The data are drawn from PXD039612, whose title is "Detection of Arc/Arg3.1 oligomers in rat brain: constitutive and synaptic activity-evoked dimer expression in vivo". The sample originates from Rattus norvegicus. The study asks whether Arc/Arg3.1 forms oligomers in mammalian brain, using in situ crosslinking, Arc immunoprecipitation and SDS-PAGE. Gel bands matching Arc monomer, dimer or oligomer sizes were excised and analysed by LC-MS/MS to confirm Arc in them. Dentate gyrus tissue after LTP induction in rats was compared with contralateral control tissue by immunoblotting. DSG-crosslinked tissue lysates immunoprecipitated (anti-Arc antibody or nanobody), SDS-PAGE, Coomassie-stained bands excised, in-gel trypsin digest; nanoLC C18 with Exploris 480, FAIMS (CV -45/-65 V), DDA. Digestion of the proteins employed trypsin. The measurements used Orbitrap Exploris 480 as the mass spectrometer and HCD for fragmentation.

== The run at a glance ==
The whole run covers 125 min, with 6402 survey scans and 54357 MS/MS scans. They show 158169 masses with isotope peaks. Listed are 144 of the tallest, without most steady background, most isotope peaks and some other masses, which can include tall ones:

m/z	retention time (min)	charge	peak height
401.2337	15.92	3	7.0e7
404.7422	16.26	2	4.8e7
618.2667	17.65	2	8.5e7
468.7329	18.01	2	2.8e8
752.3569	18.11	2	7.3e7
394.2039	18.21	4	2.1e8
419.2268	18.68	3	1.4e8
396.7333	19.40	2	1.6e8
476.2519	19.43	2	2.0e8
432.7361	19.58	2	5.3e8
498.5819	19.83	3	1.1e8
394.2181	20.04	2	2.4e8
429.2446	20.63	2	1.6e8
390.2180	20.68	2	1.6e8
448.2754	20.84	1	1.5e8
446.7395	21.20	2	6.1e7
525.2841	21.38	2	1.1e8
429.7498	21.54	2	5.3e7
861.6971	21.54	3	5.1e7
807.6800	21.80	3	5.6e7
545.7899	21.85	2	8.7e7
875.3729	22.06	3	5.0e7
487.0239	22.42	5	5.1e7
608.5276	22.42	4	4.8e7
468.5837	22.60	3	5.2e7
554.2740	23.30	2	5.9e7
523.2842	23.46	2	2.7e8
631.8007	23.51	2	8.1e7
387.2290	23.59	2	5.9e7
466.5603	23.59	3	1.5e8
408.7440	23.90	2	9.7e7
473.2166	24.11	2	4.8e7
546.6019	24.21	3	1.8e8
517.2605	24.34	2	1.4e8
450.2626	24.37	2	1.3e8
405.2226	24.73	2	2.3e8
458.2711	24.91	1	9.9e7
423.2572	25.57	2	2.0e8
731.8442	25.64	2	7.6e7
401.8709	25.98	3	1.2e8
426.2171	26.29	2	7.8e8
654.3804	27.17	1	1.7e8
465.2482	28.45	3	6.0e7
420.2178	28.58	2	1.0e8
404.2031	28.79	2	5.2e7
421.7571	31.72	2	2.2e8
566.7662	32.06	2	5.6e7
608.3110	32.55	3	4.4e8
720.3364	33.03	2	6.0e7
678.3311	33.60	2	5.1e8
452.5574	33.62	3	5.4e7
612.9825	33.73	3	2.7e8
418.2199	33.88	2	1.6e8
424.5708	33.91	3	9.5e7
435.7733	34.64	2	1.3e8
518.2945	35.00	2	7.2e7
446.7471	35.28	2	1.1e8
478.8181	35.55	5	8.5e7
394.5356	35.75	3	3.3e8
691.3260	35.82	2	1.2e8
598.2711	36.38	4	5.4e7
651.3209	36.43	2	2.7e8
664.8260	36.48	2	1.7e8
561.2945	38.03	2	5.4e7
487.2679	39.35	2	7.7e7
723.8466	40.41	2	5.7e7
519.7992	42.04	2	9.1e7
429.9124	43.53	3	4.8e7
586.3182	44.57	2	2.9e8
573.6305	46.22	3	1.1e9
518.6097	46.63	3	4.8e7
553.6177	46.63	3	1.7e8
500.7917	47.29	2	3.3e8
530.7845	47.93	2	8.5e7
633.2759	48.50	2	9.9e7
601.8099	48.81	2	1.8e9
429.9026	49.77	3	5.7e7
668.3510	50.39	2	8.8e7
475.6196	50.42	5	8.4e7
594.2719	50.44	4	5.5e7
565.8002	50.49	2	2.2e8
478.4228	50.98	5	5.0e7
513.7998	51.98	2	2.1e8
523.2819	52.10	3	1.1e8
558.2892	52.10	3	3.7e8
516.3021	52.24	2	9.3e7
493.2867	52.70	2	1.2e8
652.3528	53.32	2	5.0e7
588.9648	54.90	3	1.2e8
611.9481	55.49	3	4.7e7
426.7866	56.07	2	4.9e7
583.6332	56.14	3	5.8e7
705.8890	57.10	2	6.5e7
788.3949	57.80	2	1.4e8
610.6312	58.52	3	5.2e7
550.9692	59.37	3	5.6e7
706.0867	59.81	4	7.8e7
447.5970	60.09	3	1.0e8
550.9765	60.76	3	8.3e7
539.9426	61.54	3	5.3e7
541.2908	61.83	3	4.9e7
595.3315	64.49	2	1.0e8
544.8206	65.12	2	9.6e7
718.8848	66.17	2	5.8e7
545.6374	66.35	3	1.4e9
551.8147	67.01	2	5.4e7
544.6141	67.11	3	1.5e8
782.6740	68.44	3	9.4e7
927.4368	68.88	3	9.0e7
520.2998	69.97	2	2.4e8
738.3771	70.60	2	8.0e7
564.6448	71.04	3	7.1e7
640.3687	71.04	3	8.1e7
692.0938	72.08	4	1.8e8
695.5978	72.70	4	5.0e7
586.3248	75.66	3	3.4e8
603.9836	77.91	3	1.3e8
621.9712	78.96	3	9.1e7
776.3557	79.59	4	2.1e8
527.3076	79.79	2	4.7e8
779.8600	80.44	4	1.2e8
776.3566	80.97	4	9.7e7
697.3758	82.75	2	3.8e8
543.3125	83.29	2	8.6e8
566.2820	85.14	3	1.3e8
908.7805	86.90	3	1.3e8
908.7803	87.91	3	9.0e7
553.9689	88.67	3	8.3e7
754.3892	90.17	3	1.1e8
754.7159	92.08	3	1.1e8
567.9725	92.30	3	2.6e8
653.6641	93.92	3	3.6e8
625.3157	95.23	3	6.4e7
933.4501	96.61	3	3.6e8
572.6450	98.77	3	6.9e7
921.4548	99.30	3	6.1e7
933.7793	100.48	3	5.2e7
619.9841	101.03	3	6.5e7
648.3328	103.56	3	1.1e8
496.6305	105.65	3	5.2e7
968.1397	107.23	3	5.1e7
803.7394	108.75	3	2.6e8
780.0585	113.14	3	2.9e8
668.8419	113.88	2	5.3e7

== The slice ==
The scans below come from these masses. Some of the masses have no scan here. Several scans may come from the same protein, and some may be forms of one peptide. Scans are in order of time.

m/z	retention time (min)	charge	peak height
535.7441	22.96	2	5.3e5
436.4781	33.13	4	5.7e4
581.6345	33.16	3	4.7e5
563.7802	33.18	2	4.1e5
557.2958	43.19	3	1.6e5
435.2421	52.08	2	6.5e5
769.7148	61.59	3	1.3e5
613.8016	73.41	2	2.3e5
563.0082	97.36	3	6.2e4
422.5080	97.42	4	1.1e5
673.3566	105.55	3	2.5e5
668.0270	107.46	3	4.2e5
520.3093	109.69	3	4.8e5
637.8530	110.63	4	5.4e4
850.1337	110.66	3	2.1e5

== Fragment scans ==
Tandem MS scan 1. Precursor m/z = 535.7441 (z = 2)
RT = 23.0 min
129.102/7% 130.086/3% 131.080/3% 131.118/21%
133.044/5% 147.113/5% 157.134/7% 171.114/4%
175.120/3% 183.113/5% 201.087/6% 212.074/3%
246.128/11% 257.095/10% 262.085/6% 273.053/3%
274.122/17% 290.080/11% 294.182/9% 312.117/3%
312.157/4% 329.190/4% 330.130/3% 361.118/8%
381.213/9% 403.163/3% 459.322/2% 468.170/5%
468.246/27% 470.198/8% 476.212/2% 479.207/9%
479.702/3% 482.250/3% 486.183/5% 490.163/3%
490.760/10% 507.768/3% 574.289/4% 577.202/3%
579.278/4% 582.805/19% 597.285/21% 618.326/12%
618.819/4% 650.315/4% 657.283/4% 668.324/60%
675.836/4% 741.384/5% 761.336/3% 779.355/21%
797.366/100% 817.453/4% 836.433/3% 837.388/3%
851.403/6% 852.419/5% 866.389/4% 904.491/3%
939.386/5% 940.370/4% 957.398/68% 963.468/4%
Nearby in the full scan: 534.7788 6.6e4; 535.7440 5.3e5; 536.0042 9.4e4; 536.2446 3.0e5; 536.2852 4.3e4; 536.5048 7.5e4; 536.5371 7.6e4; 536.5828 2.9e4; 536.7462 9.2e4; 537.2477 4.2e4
Proposed peptide: LC[+57.0215]EAESSFK [secure, 99%]
Interpreted peaks: y1 (147.113), y2 (294.182), y3 (381.213), y4 (468.246), y5 (597.285), y6 (668.324), y7 (797.366), y8 (957.398), y8^2+ (479.207), b2 (274.122), b3 (403.163), y1-H2O (129.102), y1-NH3 (130.086), y5-H2O (579.278), y6-H2O (650.315), y7-H2O (779.355), y8-H2O (939.386), y8-NH3 (940.370), y8-H2O^2+ (470.198), a2 (246.128), int EA (201.087), int C[+57.0215]E-CO (262.085), int C[+57.0215]E (290.080), int EAE-H2O (312.117), int EAE (330.130), int C[+57.0215]EA (361.118), int C[+57.0215]EAE (490.163), C(cam) immonium (133.044)

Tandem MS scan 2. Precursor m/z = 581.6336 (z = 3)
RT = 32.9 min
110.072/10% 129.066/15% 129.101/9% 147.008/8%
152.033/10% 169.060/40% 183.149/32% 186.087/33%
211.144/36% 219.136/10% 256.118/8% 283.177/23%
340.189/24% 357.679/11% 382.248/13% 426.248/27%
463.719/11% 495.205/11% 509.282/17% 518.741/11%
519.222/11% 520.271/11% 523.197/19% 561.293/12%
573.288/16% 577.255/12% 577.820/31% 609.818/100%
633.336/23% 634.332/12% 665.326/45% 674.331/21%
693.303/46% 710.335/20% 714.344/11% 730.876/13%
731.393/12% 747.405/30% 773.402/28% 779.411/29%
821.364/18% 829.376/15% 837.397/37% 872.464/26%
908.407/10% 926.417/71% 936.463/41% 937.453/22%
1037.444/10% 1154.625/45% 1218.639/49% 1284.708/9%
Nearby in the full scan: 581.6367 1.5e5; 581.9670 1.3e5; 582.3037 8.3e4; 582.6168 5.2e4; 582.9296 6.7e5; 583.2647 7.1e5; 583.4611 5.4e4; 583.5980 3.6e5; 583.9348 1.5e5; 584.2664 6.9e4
Proposed peptide: GQPLEPK[+57.0215]VYTM[+15.9949]GPPR [probable, 90%]
Interpreted peaks: y4 (426.248), y5 (573.288), y6 (674.331), y7 (837.397), y8 (936.463), y9^2+ (561.293), y10 (1218.639), y10^2+ (609.818), y12^2+ (730.876), y13^2+ (779.411), b2 (186.087), y5-CH4SO (509.282), y8-CH4SO (872.464), y10-CH4SO^2+ (577.820), y11-H2O^2+ (665.326), b2-NH3 (169.060), int PLE (340.189), int PK[+57.0215]V (382.248)

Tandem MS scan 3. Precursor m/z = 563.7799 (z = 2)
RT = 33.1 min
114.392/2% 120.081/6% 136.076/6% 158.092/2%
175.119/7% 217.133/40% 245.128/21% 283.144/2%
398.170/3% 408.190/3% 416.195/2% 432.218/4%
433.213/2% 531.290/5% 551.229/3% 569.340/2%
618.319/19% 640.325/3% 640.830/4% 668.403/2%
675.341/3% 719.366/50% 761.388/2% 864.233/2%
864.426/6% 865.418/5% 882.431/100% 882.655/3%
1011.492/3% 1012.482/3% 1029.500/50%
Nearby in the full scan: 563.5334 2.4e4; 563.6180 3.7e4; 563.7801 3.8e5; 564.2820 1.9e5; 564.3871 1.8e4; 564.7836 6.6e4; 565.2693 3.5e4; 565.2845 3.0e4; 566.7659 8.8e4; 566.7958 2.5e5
Proposed peptide: PFYTSVQER [secure, 99%]
Interpreted peaks: y1 (175.119), y3 (432.218), y4 (531.290), y5 (618.319), y6 (719.366), y7 (882.431), y8 (1029.500), b2 (245.128), b3 (408.190), y1-NH3 (158.092), y7-H2O (864.426), y8-H2O (1011.492), y8-NH3 (1012.482), a2 (217.133), F immonium (120.081), Y immonium (136.076)

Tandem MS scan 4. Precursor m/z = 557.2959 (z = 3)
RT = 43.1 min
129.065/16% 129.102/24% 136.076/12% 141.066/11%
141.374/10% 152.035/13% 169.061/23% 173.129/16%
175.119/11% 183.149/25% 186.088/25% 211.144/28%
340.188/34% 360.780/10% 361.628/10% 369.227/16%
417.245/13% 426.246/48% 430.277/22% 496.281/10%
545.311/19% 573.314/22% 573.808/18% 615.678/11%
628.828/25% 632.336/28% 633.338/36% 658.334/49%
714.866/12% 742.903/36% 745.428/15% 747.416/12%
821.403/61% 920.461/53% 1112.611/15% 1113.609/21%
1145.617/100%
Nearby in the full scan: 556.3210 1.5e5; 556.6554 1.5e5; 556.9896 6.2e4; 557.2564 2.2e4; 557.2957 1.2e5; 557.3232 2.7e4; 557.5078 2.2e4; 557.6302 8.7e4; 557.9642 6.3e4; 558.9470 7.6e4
Compared with scan 2, this peptide measures about 73.01 Da lighter. The peaks in common include scan 2's b2 and y4. Moved by the same mass, divided by the ion's charge: scan 2's y10 to 1145.617, y10^2+ to 573.314, y13^2+ to 742.903.
Proposed peptide: GQPLEPKVYTMGPPR [secure, 99%]
Interpreted peaks: y1 (175.119), y3 (369.227), y4 (426.246), y6 (658.334), y7 (821.403), y8 (920.461), y10 (1145.617), y10^2+ (573.314), y13^2+ (742.903), b2 (186.088), b10 (1113.609), y11-H2O^2+ (628.828), b2-NH3 (169.061), int PL-CO (183.149), int PL (211.144), int PLE (340.188), Y immonium (136.076)

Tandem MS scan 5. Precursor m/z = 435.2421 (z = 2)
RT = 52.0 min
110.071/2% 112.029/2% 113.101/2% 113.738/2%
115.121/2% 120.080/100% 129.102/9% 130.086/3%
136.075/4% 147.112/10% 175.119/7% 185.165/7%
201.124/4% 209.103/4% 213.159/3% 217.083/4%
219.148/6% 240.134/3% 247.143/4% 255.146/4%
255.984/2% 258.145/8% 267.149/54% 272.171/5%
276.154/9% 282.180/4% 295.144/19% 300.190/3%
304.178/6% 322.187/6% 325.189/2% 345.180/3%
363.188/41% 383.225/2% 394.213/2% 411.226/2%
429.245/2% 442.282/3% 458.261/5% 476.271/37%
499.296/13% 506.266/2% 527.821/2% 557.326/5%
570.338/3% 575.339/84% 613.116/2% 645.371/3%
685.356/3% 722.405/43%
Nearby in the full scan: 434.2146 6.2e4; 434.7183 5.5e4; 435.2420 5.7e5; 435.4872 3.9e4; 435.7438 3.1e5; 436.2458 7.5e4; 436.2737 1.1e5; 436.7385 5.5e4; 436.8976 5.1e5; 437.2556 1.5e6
Proposed peptide: FFVLSEK [secure, 99%]
Interpreted peaks: y1 (147.112), y2 (276.154), y3 (363.188), y4 (476.271), y5 (575.339), y6 (722.405), b2 (295.144), b3 (394.213), y1-H2O (129.102), y1-NH3 (130.086), y2-H2O (258.145), y3-H2O (345.180), y4-H2O (458.261), y5-H2O (557.326), a2 (267.149), int VL-CO (185.165), int LS (201.124), int VL (213.159), int SE (217.083), int FV-CO (219.148), int FV (247.143), int VLS-H2O (282.180), int VLS (300.190), F immonium (120.080)

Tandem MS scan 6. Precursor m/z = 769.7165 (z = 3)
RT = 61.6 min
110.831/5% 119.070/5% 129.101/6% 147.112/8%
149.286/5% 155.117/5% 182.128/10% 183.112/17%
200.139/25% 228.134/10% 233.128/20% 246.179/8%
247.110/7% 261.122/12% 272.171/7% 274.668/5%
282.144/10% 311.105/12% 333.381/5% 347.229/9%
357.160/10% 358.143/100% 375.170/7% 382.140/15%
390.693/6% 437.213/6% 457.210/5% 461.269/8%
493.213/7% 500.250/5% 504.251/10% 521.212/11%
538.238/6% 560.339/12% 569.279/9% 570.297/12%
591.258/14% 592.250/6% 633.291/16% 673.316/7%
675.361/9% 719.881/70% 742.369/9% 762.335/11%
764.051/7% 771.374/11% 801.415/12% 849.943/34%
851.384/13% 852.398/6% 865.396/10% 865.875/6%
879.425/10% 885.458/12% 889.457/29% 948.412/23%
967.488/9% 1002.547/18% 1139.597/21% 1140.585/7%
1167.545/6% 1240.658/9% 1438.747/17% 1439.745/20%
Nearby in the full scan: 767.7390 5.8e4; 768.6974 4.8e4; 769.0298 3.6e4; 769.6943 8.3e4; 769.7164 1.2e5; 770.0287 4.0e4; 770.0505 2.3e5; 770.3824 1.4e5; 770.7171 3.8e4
Proposed peptide: QVM[+15.9949]YAPYPTTHIDVDVNTVK [secure, 99%]
Interpreted peaks: y1 (147.112), y2 (246.179), y3 (347.229), y4 (461.269), y5 (560.339), y6 (675.361), y8 (889.457), y9 (1002.547), y10 (1139.597), y10^2+ (570.297), y11 (1240.658), y13 (1438.747), y13^2+ (719.881), y14^2+ (801.415), y15^2+ (849.943), y16^2+ (885.458), b2 (228.134), b3 (375.170), b4 (538.238), y1-H2O (129.101), b3-H2O (357.160), b3-NH3 (358.143), b4-NH3 (521.212), b5-H2O (591.258), b5-NH3 (592.250), b7-H2O (851.384), b8-H2O (948.412), b15-H2O^2+ (865.396), b15-NH3^2+ (865.875), a2 (200.139), p-NH3^3+ (764.051), int PY-CO (233.128), int VM[+15.9949] (247.110), int PY (261.122), int M[+15.9949]Y (311.105), int M[+15.9949]YA (382.140), int PTTH (437.213), y13 isotope (1439.745)

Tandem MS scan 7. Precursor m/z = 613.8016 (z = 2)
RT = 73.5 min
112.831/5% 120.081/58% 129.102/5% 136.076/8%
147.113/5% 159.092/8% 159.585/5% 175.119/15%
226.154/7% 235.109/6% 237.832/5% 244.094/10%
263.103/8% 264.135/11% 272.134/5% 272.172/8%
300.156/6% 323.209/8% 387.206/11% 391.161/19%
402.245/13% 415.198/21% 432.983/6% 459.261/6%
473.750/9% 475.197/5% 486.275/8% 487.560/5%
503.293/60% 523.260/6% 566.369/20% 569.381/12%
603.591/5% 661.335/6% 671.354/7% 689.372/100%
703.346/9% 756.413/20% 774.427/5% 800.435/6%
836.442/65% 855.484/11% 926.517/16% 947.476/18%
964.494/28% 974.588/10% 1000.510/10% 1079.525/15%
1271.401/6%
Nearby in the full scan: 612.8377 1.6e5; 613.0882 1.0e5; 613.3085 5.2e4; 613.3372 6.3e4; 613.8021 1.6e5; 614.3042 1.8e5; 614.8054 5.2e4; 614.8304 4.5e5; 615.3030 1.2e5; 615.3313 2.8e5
Proposed peptide: FDQFWTINR [secure, 99%]
Interpreted peaks: y1 (175.119), y3 (402.245), y4 (503.293), y5 (689.372), y6 (836.442), y7 (964.494), y8 (1079.525), b2 (263.103), b3 (391.161), y2-NH3 (272.134), y7-NH3 (947.476), y7-H2O^2+ (473.750), a2 (235.109), int DQ (244.094), F immonium (120.081), W immonium (159.092)

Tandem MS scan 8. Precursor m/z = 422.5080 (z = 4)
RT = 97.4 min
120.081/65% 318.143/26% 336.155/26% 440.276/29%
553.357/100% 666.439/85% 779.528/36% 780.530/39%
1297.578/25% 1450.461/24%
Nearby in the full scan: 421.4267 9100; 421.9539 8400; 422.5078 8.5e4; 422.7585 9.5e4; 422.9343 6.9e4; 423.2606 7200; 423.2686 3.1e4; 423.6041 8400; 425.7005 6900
Proposed peptide: STFLAQFLLILHRK [probable, 90%]
Interpreted peaks: y3 (440.276), y4 (553.357), y5 (666.439), y6 (779.528), b3 (336.155), b3-H2O (318.143), F immonium (120.081)

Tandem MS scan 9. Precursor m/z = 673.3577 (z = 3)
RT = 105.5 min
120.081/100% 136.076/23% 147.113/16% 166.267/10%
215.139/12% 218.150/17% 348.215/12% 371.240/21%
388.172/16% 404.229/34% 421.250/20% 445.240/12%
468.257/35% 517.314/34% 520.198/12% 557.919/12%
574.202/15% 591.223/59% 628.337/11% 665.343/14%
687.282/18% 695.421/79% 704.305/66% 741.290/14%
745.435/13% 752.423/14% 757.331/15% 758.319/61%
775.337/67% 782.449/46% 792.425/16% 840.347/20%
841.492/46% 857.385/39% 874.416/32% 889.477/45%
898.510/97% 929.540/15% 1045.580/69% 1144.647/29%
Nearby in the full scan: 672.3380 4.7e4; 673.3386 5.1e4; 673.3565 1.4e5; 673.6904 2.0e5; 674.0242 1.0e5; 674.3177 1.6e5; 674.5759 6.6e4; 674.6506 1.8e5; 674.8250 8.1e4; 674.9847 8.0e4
Proposed peptide: M[+15.9949]NNTNLAVVFGPNLLWAK [secure, 99%]
Interpreted peaks: y1 (147.113), y2 (218.150), y3 (404.229), y4 (517.314), y7 (841.492), y7^2+ (421.250), y8 (898.510), y9 (1045.580), y10 (1144.647), b5 (591.223), b6 (704.305), b7 (775.337), b8 (874.416), b5-NH3 (574.202), b6-NH3 (687.282), b7-H2O (757.331), b7-NH3 (758.319), b8-NH3 (857.385), F immonium (120.081)

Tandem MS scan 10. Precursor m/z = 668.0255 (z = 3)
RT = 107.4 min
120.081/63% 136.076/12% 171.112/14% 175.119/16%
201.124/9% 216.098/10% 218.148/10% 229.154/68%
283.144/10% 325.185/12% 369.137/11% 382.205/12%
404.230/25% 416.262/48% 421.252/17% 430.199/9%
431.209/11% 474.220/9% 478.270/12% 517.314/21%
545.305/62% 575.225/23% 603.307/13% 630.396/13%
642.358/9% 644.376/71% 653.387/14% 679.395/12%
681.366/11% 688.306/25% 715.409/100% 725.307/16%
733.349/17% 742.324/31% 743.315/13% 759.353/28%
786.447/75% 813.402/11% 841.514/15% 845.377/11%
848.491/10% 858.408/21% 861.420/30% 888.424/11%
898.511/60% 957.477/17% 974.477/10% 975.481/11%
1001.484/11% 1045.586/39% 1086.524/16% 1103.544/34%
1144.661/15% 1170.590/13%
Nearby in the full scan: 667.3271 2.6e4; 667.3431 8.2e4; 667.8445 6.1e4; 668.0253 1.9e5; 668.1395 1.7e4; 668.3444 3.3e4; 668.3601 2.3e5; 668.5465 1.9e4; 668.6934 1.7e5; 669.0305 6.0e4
Relative to scan 9, this peptide measures about 16.00 Da lighter. The peaks in common include that scan's y2, y3, y4, y7^2+, y8, y9 and y10. Shifted by that mass: scan 9's b5 to 575.225, b6 to 688.306, b7 to 759.353, b8 to 858.408.
Proposed peptide: MNNTNLAVVFGPNLLWAK [secure, 99%]
Interpreted peaks: y2 (218.148), y3 (404.230), y4 (517.314), y5 (630.396), y7^2+ (421.252), y8 (898.511), y9 (1045.586), y10 (1144.661), b5 (575.225), b6 (688.306), b7 (759.353), b8 (858.408), b9 (957.477), y2-NH3 (201.124), b7-NH3 (742.324), b10-H2O (1086.524), int PNL (325.185), F immonium (120.081)

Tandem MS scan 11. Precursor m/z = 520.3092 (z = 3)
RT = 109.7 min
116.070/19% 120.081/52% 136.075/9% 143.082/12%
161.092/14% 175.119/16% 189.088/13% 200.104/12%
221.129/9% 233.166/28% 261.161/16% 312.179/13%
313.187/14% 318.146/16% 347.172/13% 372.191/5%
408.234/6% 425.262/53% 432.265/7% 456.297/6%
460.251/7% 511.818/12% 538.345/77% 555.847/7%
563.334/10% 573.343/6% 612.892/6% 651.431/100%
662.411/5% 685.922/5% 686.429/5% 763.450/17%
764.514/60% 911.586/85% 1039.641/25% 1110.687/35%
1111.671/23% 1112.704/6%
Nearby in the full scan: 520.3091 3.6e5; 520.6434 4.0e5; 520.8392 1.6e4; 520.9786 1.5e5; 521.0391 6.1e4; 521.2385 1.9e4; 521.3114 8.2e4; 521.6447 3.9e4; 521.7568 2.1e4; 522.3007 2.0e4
Compared with scan 8, this peptide measures about 128.10 Da lighter. Shifted by that mass: that scan's y3 to 312.179 (y2 here), y4 to 425.262 (y3 here), y5 to 538.345 (y4 here), y6 to 651.431 (y5 here).
Proposed peptide: STFLAQFLLILHR [secure, 99%]
Interpreted peaks: y1 (175.119), y2 (312.179), y3 (425.262), y4 (538.345), y5 (651.431), y6 (764.514), y7 (911.586), y7^2+ (456.297), y8 (1039.641), y9 (1110.687), y9^2+ (555.847), y11^2+ (685.922), b2 (189.088), y3-NH3 (408.234), y4-NH3^2+ (261.161), y8-NH3^2+ (511.818), b3-H2O (318.146), a2 (161.092), int AQ (200.104), int LAQ (313.187), int AQF (347.172), F immonium (120.081), y11^2+ isotope (686.429)

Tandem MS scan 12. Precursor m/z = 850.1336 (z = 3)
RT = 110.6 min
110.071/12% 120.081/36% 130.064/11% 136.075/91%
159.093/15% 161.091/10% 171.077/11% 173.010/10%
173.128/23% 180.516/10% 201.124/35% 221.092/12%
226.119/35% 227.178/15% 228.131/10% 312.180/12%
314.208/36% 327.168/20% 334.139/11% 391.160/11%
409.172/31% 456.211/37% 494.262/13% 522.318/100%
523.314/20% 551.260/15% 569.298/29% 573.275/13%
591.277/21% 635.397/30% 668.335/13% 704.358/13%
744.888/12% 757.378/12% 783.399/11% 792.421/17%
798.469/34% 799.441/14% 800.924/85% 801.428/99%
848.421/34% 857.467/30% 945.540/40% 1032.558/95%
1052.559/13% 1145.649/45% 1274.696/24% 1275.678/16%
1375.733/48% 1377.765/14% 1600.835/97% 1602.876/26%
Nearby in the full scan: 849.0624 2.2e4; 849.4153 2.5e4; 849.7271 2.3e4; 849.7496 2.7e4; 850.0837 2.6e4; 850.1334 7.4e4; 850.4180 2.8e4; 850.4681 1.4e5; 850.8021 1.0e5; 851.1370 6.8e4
Proposed peptide: STYGLSIILPQTELSFYLPLHR [secure, 99%]
Interpreted peaks: y2 (312.180), y4 (522.318), y5 (635.397), y6 (798.469), y7 (945.540), y8 (1032.558), y9 (1145.649), y11 (1375.733), y13 (1600.835), y13^2+ (800.924), y14^2+ (857.467), b4 (409.172), b12 (1274.696), y13-NH3^2+ (792.421), b2-H2O (171.077), b3-H2O (334.139), b4-H2O (391.160), b6-H2O (591.277), b7-H2O (704.358), a2 (161.091), int LS-CO (173.128), int LS (201.124), int YG (221.092), int PQ (226.119), int LSI (314.208), int PQT (327.168), int PQTE (456.211), H immonium (110.071), F immonium (120.081), Y immonium (136.075), y13^2+ isotope (801.428)

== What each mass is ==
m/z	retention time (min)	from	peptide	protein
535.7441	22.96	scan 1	LC[+57.0215]EAESSFK	C9orf72
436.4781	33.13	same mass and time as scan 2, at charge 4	GQPLEPK[+57.0215]VYTM[+15.9949]GPPR	-
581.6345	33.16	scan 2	GQPLEPK[+57.0215]VYTM[+15.9949]GPPR	-
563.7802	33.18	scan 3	PFYTSVQER	C9orf72
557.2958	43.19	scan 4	GQPLEPKVYTMGPPR	-
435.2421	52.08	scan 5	FFVLSEK	C9orf72
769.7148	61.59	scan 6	QVM[+15.9949]YAPYPTTHIDVDVNTVK	C9orf72
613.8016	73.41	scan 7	FDQFWTINR	Atg5
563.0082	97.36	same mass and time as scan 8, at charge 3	STFLAQFLLILHRK	C9orf72
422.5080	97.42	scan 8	STFLAQFLLILHRK	C9orf72
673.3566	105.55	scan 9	M[+15.9949]NNTNLAVVFGPNLLWAK	Arhgap1
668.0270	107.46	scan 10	MNNTNLAVVFGPNLLWAK	Arhgap1
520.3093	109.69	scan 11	STFLAQFLLILHR	C9orf72
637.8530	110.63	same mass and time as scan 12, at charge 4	STYGLSIILPQTELSFYLPLHR	C9orf72
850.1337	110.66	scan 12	STYGLSIILPQTELSFYLPLHR	C9orf72

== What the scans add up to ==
- Scans 1, 3, 5, 6, 8, 11 and 12: 7 peptides of Guanine nucleotide exchange factor C9orf72 homolog (C9orf72, Q66HC3). These scans cover residues 84-90, 108-129, 265-273, 297-316, 395-408 and 467-475 of its 481 residues.